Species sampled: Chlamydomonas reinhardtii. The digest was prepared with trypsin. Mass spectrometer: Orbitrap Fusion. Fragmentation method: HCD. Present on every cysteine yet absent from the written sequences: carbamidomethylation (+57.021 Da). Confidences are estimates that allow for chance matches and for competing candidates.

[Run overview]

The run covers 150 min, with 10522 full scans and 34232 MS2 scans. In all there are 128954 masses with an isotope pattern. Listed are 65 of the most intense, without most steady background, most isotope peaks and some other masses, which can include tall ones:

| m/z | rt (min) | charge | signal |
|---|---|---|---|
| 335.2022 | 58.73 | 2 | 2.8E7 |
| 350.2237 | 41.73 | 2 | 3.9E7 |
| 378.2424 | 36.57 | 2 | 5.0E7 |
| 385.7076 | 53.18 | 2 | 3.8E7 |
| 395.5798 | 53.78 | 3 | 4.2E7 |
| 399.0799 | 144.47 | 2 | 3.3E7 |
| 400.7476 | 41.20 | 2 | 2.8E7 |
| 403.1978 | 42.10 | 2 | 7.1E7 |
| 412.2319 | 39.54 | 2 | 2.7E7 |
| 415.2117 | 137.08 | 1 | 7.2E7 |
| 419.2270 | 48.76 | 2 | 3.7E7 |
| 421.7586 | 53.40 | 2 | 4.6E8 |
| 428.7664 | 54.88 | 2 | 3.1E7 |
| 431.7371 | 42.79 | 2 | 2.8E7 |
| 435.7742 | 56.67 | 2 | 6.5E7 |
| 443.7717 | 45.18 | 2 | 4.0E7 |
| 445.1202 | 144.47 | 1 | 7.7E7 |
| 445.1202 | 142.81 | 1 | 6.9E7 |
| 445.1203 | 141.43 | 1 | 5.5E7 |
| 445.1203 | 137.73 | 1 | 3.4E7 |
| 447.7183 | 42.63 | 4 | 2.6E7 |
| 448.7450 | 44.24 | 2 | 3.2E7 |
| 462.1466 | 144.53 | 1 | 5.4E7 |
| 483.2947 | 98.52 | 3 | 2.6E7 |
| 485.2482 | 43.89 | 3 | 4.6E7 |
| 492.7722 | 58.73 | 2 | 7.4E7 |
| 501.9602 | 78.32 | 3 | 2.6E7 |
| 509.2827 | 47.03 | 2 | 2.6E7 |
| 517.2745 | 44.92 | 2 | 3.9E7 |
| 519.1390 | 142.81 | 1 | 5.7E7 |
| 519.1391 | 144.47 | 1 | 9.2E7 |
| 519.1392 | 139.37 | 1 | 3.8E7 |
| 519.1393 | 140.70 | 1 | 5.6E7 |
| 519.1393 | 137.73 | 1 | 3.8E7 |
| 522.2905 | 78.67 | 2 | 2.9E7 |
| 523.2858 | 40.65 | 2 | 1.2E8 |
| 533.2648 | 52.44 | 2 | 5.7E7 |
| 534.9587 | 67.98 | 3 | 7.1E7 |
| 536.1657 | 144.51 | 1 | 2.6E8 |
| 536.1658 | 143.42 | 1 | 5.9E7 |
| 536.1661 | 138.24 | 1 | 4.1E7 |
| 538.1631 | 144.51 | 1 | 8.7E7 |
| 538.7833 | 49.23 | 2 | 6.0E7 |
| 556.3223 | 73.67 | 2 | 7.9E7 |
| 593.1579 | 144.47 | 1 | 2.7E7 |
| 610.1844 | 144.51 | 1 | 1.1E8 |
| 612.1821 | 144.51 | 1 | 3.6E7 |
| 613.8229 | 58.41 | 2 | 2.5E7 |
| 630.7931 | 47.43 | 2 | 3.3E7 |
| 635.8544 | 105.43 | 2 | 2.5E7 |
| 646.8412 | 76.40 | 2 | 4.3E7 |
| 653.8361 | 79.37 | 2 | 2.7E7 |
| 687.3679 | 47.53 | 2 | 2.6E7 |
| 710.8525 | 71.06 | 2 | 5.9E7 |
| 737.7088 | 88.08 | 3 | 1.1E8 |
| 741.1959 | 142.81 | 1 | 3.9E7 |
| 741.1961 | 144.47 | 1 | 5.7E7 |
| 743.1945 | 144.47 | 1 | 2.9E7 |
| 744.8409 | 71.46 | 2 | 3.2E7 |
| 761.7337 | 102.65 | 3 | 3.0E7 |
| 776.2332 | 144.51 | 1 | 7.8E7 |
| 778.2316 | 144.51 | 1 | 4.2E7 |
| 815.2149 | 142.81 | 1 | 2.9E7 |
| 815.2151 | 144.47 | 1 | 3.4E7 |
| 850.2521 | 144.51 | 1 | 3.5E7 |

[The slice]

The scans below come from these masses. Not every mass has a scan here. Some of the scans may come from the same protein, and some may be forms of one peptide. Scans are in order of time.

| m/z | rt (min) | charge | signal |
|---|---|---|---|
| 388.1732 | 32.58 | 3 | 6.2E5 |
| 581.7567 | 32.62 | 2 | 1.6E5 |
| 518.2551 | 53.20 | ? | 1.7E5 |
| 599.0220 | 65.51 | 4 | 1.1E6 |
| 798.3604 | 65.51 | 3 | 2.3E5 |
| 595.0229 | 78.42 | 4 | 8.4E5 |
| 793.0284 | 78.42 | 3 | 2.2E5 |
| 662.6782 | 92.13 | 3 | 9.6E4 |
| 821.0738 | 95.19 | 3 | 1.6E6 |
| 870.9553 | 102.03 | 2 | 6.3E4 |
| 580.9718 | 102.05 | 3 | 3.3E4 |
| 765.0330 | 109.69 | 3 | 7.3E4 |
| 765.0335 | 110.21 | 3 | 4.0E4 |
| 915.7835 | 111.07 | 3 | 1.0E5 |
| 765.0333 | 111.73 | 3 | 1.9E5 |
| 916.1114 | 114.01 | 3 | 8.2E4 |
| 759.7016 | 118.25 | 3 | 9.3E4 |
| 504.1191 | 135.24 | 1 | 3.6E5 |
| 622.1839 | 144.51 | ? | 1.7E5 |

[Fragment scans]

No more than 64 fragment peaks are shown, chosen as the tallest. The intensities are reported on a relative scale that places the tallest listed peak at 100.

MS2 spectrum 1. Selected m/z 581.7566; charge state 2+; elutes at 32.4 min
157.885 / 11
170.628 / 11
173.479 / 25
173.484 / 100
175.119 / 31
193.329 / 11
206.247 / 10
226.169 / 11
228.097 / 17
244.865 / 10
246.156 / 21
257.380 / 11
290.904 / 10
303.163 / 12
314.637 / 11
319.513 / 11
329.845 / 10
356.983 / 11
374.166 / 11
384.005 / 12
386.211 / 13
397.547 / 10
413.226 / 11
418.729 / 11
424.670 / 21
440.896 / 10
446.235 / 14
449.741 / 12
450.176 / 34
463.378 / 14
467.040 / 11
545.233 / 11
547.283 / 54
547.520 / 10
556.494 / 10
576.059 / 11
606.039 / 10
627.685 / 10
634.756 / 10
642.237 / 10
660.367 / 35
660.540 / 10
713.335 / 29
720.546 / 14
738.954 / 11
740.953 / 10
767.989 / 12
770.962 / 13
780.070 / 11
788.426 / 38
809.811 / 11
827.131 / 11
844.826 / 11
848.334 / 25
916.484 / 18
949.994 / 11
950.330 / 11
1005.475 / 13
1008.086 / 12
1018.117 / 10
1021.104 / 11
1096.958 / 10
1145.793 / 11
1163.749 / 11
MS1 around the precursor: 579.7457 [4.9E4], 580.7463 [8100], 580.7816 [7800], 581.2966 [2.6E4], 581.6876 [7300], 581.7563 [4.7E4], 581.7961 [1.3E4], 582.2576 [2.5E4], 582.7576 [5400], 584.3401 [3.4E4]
Assignments: 175.119 (y1); 424.670 (y6 2+); 450.176 (y3); 713.335 (b6); 848.334 (y6)
Possible identities:
1. ASRPWDCDR | 85%
2. something unlisted | 15%

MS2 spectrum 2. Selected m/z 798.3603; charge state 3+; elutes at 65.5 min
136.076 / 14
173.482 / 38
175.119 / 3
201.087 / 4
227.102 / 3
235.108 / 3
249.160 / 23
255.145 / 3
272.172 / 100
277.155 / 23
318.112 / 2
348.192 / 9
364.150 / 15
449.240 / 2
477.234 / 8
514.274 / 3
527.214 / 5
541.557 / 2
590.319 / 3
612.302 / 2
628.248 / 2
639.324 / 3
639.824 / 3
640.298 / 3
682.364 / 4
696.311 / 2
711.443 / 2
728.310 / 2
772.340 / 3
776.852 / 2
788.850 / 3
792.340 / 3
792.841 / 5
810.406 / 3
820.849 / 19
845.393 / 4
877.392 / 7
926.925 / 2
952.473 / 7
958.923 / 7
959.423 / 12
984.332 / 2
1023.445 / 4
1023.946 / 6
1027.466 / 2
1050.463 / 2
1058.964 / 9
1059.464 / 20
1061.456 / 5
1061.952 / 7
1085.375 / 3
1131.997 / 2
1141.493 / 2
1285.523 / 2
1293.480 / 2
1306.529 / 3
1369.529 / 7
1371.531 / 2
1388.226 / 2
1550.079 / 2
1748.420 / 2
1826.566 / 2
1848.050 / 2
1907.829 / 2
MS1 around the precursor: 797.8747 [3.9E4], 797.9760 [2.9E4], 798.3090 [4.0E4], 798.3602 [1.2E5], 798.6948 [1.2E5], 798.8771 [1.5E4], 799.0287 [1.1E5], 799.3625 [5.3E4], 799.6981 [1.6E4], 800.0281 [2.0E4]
Assignments: 136.076 (immonium Y); 175.119 (y1); 201.087 (int. AE); 235.108 (int. YA); 249.160 (a2); 255.145 (y2-NH3); 272.172 (y2); 277.155 (b2); 348.192 (b3); 364.150 (int. YAE); 449.240 (a4); 477.234 (b4); 527.214 (int. YAEY); 612.302 (a5); 628.248 (y10 2+); 640.298 (b5); 696.311 (y12-CH4SO 2+); 728.310 (y12 2+); 772.340 (y6); 788.850 (y15-CH4SO 2+); 792.340 (y14 2+); 792.841 (y14 2+ iso1); 810.406 (b7); 820.849 (y15 2+); 845.393 (y16-CH4SO 2+); 877.392 (y16 2+); 926.925 (y17-CH4SO 2+); 958.923 (y17 2+); 959.423 (y17 2+ iso1); 1023.445 (y18 2+); 1023.946 (y18 2+ iso1); 1058.964 (y19 2+); 1059.464 (y19 2+ iso1); 1061.456 (b19 2+); 1061.952 (b19 2+ iso1)
Possible identities:
1. IYAEYLGGAVTCDAHHM[Oxidation]TDPR | 99%

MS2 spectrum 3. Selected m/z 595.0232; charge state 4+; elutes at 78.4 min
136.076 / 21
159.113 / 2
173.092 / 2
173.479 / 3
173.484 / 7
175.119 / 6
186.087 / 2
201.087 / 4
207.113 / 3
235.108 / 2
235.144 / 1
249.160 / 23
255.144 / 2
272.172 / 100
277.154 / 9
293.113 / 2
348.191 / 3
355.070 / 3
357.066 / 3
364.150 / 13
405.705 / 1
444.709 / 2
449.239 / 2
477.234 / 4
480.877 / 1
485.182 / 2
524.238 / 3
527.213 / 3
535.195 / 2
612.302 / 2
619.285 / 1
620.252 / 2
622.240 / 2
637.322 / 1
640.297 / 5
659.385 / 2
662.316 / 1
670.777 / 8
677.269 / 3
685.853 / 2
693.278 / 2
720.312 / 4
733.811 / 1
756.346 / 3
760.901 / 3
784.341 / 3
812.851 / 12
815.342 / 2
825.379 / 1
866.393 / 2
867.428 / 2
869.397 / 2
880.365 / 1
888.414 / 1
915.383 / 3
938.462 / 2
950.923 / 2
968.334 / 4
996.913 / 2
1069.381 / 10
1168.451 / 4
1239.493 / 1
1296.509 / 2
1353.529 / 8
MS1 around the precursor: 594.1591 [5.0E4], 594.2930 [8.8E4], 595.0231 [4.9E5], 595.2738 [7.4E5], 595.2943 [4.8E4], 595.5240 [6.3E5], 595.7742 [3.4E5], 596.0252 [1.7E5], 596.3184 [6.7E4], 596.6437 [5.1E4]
Compared with scan 2, the neutral mass is about 16.00 Da lighter. Shared peaks include scan 2's b2, b3, b4, b5, y1 and y2. Shifted by that mass, divided by the ion's charge: that scan's y6 to 756.346, y10 2+ to 620.252, y12 2+ to 720.312, y14 2+ to 784.341, y15 2+ to 812.851.
Assignments: 136.076 (immonium Y); 173.092 (int. AE-CO); 175.119 (y1); 186.087 (int. GGA); 201.087 (int. AE); 207.113 (int. YA-CO); 235.108 (int. YA); 249.160 (a2); 255.144 (y2-NH3); 272.172 (y2); 277.154 (b2); 293.113 (int. EY); 348.191 (b3); 364.150 (int. YAE); 449.239 (a4); 477.234 (b4); 485.182 (int. HMTD); 527.213 (int. YAEY); 612.302 (a5); 619.285 (y5); 620.252 (y10 2+); 640.297 (b5); 670.777 (y11 2+); 720.312 (y12 2+); 756.346 (y6); 784.341 (y14 2+); 812.851 (y15 2+); 867.428 (b8); 869.397 (y16 2+); 938.462 (b9); 950.923 (y17 2+); 1239.493 (y10)
Possible identities:
1. IYAEYLGGAVTCDAHHMTDPR | 99%

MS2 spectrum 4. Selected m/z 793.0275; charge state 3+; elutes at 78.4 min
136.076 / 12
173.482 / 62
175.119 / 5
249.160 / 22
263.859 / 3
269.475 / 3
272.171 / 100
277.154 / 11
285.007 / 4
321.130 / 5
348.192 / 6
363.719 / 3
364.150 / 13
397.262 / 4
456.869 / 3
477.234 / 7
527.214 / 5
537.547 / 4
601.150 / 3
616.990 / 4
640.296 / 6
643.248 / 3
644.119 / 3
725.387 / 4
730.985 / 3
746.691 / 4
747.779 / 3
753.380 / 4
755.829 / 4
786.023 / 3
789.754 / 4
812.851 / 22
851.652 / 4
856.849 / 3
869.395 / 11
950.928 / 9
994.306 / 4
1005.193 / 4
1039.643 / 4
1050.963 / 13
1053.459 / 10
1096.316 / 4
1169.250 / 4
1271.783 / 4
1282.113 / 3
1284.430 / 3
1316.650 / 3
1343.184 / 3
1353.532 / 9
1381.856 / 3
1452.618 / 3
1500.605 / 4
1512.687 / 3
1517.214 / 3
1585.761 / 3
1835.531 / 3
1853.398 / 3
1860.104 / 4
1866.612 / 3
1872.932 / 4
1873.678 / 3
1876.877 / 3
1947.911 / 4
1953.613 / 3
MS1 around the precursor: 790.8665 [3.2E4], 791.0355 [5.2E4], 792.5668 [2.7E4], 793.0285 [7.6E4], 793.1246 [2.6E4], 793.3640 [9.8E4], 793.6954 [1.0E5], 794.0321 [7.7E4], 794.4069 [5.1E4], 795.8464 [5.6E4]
The same neutral mass as scan 3, in a different charge state and at about the same time. The peaks in common include scan 3's b3, b4, b5, y1, y2, y15 2+, y16 2+ and y17 2+.
Assignments: 136.076 (immonium Y); 175.119 (y1); 249.160 (a2); 272.171 (y2); 277.154 (b2); 348.192 (b3); 364.150 (int. YAE); 477.234 (b4); 527.214 (int. YAEY); 640.296 (b5); 725.387 (a6); 753.380 (b6); 755.829 (y13 2+); 812.851 (y15 2+); 869.395 (y16 2+); 950.928 (y17 2+); 1050.963 (y19 2+); 1053.459 (b19 2+)
Possible identities:
1. IYAEYLGGAVTCDAHHMTDPR | 90%

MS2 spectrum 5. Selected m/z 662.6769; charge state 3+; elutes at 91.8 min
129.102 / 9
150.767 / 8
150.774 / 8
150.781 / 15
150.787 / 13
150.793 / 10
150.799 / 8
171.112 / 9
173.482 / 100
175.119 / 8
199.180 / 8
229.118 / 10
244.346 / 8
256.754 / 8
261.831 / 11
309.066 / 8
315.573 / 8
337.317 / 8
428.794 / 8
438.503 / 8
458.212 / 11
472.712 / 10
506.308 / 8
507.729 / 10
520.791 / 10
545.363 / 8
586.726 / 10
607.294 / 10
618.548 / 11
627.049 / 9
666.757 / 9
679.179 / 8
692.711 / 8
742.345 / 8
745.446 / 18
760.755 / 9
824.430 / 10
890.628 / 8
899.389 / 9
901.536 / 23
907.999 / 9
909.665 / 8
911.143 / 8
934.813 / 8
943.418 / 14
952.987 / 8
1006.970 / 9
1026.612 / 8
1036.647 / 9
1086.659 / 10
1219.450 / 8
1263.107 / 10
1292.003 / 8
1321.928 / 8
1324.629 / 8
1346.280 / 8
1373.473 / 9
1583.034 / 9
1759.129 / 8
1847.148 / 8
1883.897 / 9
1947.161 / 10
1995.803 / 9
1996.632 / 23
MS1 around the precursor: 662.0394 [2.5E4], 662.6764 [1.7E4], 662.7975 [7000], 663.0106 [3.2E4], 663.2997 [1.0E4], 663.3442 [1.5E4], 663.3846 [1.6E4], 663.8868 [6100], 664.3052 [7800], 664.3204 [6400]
Assignments: 129.102 (y1-H2O); 507.729 (b10 2+); 545.363 (y5); 745.446 (y7); 901.536 (y9); 943.418 (b9)
Possible identities:
1. SM[Oxidation]IGHCLGAAAGVEAIATLK | 85%
2. something unlisted | 15%

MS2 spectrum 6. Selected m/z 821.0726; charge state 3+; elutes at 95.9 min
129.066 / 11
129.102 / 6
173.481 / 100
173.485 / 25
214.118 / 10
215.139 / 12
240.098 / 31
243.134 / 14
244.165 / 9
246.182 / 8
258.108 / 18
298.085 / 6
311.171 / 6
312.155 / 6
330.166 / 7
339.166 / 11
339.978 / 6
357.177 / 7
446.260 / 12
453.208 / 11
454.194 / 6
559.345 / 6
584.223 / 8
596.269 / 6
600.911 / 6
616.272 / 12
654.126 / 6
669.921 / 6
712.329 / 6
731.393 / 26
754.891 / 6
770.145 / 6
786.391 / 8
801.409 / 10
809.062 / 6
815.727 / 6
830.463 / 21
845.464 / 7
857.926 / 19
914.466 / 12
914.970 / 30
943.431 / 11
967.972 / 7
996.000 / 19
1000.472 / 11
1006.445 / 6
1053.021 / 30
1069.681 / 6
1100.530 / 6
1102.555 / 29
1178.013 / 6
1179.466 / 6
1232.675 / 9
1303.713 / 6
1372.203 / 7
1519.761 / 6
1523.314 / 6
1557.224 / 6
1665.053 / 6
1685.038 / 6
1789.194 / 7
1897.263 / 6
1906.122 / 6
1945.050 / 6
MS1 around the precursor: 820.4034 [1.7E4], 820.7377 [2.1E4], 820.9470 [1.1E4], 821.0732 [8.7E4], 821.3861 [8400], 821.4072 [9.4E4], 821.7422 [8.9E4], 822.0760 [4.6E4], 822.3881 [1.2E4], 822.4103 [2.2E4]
Assignments: 129.102 (y1-H2O); 214.118 (int. VN); 215.139 (int. TL); 240.098 (b2-H2O); 246.182 (y2); 258.108 (b2); 339.166 (b3-H2O); 357.177 (b3); 446.260 (y4); 453.208 (b4-H2O); 454.194 (b4-NH3); 559.345 (y5); 616.272 (b5-H2O); 731.393 (y7); 830.463 (y8); 857.926 (y16 2+); 914.466 (y17 2+); 943.431 (b17-NH3 2+); 996.000 (y18 2+); 1053.021 (y19 2+); 1102.555 (y20 2+); 1232.675 (y12); 1303.713 (y13)
Possible identities:
1. EQVNYINCHATSTLVGDIAEVK | 99%

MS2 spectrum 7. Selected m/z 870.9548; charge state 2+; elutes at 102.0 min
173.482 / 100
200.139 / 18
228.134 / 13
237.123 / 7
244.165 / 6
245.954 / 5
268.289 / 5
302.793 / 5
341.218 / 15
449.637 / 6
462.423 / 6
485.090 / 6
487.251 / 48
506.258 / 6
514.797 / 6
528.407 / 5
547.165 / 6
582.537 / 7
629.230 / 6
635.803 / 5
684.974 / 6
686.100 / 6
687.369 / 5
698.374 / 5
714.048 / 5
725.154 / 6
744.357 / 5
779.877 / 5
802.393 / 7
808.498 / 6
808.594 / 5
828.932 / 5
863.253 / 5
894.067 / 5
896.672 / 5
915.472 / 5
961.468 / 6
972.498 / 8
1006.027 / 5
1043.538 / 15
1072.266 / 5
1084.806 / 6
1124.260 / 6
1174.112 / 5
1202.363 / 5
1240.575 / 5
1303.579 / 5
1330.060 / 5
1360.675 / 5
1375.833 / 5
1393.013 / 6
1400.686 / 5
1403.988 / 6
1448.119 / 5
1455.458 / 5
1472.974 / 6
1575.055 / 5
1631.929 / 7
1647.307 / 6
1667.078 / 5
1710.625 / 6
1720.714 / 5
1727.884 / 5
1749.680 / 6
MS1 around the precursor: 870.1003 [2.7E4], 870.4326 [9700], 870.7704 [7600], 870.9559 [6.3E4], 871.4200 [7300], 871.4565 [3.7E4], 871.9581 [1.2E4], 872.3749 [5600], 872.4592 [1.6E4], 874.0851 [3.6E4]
Assignments: 200.139 (a2); 228.134 (b2); 341.218 (b3); 487.251 (y4); 687.369 (y6); 698.374 (b6); 802.393 (y7); 915.472 (y8); 972.498 (y9); 1043.538 (y10); 1400.686 (y13)
Possible identities:
1. NLIEEVAGIDTVPNEK | 99%

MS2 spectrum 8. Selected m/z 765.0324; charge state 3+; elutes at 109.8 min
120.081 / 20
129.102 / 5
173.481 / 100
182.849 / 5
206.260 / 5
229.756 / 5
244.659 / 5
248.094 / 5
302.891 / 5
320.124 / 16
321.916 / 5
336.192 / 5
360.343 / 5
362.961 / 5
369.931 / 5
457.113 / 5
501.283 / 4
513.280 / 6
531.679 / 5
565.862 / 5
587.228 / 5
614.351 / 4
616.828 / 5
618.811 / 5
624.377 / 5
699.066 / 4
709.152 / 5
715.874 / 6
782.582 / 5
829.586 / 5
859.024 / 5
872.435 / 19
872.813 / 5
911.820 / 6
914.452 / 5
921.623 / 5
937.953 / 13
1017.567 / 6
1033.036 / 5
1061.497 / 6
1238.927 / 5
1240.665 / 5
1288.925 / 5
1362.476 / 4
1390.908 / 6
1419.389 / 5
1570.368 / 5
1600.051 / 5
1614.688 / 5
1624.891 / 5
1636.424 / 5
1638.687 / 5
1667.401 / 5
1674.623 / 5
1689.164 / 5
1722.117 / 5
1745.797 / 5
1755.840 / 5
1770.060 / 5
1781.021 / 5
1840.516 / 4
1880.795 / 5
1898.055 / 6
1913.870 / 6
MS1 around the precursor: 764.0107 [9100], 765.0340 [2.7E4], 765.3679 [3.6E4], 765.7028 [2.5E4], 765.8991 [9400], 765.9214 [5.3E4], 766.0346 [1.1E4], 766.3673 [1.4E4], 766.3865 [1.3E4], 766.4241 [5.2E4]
Assignments: 120.081 (immonium F); 129.102 (y1-H2O); 320.124 (b3); 872.435 (y17 2+); 914.452 (y8); 937.953 (y18 2+); 1061.497 (y9)
Possible identities:
1. DGFVMGEGAGVLVM[Oxidation]ESLEHATK | 60%
2. something unlisted | 40%

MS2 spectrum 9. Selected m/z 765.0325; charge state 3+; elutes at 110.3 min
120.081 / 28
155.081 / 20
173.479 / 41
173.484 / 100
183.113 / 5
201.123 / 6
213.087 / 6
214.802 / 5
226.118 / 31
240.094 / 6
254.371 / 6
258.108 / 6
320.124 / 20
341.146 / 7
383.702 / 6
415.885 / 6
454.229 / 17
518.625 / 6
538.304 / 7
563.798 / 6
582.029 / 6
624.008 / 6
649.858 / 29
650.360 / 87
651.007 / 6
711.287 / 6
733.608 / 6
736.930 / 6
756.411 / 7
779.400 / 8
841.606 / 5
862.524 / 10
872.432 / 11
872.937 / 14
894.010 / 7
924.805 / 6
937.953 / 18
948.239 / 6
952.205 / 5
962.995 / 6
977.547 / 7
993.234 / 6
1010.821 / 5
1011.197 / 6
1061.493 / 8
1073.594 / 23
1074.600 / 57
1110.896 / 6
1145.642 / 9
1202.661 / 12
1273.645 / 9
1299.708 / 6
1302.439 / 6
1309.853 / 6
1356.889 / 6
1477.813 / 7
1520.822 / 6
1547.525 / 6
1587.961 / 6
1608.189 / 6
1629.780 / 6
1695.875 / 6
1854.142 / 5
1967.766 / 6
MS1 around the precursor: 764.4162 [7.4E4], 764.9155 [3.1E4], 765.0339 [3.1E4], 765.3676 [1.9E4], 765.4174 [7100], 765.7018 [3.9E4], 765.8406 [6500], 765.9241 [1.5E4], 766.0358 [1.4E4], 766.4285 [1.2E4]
Assignments: 120.081 (immonium F); 320.124 (b3); 779.400 (y15 2+); 872.432 (y17 2+); 872.937 (y17 2+ iso1); 937.953 (y18 2+); 1061.493 (y9); 1273.645 (y11)
Possible identities:
1. DGFVMGEGAGVLVM[Oxidation]ESLEHATK | 90%

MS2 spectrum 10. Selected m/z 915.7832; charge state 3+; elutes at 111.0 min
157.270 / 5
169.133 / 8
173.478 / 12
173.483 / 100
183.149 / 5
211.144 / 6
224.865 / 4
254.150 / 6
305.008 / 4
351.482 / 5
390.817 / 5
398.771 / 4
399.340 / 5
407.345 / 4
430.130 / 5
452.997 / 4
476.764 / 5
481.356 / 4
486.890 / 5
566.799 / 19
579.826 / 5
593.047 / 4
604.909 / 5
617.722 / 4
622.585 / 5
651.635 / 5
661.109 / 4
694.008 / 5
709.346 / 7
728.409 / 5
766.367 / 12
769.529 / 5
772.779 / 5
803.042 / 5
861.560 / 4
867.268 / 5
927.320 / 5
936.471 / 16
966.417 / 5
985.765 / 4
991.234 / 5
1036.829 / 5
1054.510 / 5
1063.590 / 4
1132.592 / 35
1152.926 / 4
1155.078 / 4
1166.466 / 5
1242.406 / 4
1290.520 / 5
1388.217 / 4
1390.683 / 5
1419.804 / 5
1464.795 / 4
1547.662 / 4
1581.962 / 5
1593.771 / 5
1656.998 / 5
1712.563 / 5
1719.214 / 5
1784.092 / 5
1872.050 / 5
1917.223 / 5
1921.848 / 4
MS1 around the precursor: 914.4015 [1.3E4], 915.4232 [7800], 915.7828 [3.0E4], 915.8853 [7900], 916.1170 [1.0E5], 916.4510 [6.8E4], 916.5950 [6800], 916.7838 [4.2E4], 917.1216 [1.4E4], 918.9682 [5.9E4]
Assignments: 254.150 (int. PVG); 566.799 (y11 2+); 709.346 (y6); 728.409 (y14 2+); 766.367 (y7); 936.471 (y9); 1132.592 (y11); 1290.520 (b14)
Possible identities:
1. NGDADVM[Oxidation]VAGGSEAPIIPVGLGGFVACR | 60%
2. something unlisted | 40%

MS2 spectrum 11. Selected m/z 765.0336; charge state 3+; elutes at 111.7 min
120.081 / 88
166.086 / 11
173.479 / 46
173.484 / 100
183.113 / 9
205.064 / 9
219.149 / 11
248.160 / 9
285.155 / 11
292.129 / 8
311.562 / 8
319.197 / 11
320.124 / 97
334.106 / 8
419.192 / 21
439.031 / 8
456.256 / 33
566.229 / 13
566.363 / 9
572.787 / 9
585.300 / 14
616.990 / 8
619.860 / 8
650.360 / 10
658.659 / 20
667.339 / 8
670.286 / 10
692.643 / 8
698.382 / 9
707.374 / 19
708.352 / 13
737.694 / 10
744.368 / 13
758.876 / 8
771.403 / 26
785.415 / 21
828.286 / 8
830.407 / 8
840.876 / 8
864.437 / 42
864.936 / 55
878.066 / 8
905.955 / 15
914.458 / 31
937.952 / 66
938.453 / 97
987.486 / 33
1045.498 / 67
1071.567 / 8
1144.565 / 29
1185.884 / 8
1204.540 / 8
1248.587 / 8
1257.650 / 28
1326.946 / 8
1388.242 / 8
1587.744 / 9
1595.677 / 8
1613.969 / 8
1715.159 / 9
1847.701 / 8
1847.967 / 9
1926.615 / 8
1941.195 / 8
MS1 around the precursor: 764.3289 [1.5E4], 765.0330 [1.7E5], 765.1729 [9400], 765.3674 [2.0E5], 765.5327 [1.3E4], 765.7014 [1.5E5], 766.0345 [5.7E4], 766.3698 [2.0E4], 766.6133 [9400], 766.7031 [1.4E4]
Assignments: 120.081 (immonium F); 205.064 (int. M[Oxidation]G); 248.160 (y2); 285.155 (int. GAGV); 292.129 (a3); 319.197 (y3); 320.124 (b3); 334.106 (int. M[Oxidation]GE); 419.192 (b4); 456.256 (y4); 566.229 (b5); 572.787 (y10 2+); 585.300 (y5); 658.659 (y19 3+); 698.382 (y6); 707.374 (y13 2+); 771.403 (y15 2+); 785.415 (y7); 864.437 (y17 2+); 864.936 (y17 2+ iso1); 905.955 (y18-CH4SO 2+); 914.458 (y8); 937.952 (y18 2+); 938.453 (y18 2+ iso1); 987.486 (y19 2+); 1045.498 (y9); 1144.565 (y10); 1248.587 (b13); 1257.650 (y11)
Possible identities:
1. DGFVM[Oxidation]GEGAGVLVMESLEHATK | 99%

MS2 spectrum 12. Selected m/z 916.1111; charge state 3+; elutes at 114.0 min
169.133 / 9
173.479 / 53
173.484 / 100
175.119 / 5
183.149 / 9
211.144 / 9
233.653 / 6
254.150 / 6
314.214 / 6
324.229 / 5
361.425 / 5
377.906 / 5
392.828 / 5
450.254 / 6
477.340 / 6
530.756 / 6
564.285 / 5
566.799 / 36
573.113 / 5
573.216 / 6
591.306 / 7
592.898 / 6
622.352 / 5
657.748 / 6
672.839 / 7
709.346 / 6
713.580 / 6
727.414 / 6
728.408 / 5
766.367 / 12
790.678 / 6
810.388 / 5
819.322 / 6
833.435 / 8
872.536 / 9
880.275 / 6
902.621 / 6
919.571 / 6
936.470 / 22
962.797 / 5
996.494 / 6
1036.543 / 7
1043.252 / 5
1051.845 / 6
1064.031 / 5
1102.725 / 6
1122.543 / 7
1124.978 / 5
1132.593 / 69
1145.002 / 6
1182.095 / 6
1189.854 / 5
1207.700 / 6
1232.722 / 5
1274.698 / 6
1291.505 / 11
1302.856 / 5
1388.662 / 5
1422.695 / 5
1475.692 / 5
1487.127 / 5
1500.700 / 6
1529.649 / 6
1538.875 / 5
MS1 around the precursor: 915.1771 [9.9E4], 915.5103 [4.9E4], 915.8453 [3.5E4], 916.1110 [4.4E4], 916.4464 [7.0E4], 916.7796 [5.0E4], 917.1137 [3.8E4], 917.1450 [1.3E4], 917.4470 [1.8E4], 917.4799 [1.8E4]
Assignments: 175.119 (y1); 254.150 (int. PVG); 324.229 (int. PII); 566.799 (y11 2+); 573.216 (b6); 709.346 (y6); 728.408 (y14 2+); 766.367 (y7); 819.322 (b8); 936.470 (y9); 1132.593 (y11); 1291.505 (b14)
Possible identities:
1. N[Deamidated]GDADVM[Oxidation]VAGGSEAPIIPVGLGGFVACR | 80%
2. something unlisted | 20%

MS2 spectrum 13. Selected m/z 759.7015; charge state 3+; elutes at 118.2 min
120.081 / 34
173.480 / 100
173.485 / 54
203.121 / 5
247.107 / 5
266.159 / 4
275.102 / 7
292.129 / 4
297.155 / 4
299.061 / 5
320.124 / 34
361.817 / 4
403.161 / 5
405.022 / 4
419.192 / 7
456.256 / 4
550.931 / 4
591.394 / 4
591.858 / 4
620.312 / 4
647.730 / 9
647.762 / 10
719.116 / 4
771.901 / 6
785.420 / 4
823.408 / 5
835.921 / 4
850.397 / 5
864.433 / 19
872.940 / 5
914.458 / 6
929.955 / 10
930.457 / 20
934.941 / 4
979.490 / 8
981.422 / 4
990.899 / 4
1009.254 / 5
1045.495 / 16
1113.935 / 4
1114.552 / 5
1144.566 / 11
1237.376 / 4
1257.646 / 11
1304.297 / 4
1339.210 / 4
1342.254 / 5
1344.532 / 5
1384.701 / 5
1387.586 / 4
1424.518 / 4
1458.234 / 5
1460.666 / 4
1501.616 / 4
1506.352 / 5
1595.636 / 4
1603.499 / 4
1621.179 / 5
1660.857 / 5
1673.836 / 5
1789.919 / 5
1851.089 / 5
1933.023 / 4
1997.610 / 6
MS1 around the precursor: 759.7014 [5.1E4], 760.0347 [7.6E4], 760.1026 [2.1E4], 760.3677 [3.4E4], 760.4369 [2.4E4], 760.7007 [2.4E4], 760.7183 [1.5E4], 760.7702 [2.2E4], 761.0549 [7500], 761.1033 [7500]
Against scan 9, this peptide measures about 15.99 Da lighter. The peaks in common include scan 9's b3. Shifted by that mass, divided by the ion's charge: scan 9's y9 to 1045.495, y11 to 1257.646, y17 2+ to 864.433, y18 2+ to 929.955.
Assignments: 120.081 (immonium F); 292.129 (a3); 320.124 (b3); 419.192 (b4); 456.256 (y4); 785.420 (y7); 835.921 (y16 2+); 864.433 (y17 2+); 914.458 (y8); 929.955 (y18 2+); 930.457 (y18 2+ iso1); 979.490 (y19 2+); 1045.495 (y9); 1144.566 (y10); 1257.646 (y11)
Possible identities:
1. DGFVMGEGAGVLVMESLEHATK | 90%

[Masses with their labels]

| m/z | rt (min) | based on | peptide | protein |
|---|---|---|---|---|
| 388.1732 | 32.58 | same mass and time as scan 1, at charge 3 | ASRPWDCDR | 3-oxoacyl-[acyl-carrier-protein] synthase (A0A2K3D7U3) |
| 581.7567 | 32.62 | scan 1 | ASRPWDCDR | 3-oxoacyl-[acyl-carrier-protein] synthase (A0A2K3D7U3) |
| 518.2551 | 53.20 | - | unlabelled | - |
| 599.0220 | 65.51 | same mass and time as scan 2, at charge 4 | IYAEYLGGAVTCDAHHM[Oxidation]TDPR | 3-oxoacyl-[acyl-carrier-protein] synthase (A0A2K3D7U3) |
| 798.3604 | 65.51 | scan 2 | IYAEYLGGAVTCDAHHM[Oxidation]TDPR | 3-oxoacyl-[acyl-carrier-protein] synthase (A0A2K3D7U3) |
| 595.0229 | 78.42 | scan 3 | IYAEYLGGAVTCDAHHMTDPR | 3-oxoacyl-[acyl-carrier-protein] synthase (A0A2K3D7U3) |
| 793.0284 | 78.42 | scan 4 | IYAEYLGGAVTCDAHHMTDPR | 3-oxoacyl-[acyl-carrier-protein] synthase (A0A2K3D7U3) |
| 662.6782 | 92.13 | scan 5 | SM[Oxidation]IGHCLGAAAGVEAIATLK | 3-oxoacyl-[acyl-carrier-protein] synthase (A0A2K3D7U3) |
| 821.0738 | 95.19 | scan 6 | EQVNYINCHATSTLVGDIAEVK | 3-oxoacyl-[acyl-carrier-protein] synthase (A0A2K3D7U3) |
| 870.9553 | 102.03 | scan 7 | NLIEEVAGIDTVPNEK | 3-oxoacyl-[acyl-carrier-protein] synthase (A0A2K3D7U3) |
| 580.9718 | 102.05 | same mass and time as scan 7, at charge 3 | NLIEEVAGIDTVPNEK | 3-oxoacyl-[acyl-carrier-protein] synthase (A0A2K3D7U3) |
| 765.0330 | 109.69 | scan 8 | DGFVMGEGAGVLVM[Oxidation]ESLEHATK (uncertain) | 3-oxoacyl-[acyl-carrier-protein] synthase (A0A2K3D7U3), if the peptide is right |
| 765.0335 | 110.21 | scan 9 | DGFVMGEGAGVLVM[Oxidation]ESLEHATK | 3-oxoacyl-[acyl-carrier-protein] synthase (A0A2K3D7U3) |
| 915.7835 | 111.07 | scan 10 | NGDADVM[Oxidation]VAGGSEAPIIPVGLGGFVACR (uncertain) | 3-oxoacyl-[acyl-carrier-protein] synthase (A0A2K3D7U3), if the peptide is right |
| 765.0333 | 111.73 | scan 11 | DGFVM[Oxidation]GEGAGVLVMESLEHATK | 3-oxoacyl-[acyl-carrier-protein] synthase (A0A2K3D7U3) |
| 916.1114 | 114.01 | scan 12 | N[Deamidated]GDADVM[Oxidation]VAGGSEAPIIPVGLGGFVACR (uncertain) | 3-oxoacyl-[acyl-carrier-protein] synthase (A0A2K3D7U3), if the peptide is right |
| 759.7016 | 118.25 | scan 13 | DGFVMGEGAGVLVMESLEHATK | 3-oxoacyl-[acyl-carrier-protein] synthase (A0A2K3D7U3) |
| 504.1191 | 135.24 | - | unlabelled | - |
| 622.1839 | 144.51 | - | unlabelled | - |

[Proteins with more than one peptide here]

- Scans 1, 2, 3, 4, 5, 6, 7, 9, 11 and 13: 6 peptides of 3-oxoacyl-[acyl-carrier-protein] synthase (CHLRE_11g467723v5, A0A2K3D7U3). These scans cover residues 259-289, 294-314, 336-357, 376-395 and 410-425 of its 454 residues. Scans 8, 10 and 12 may belong here too.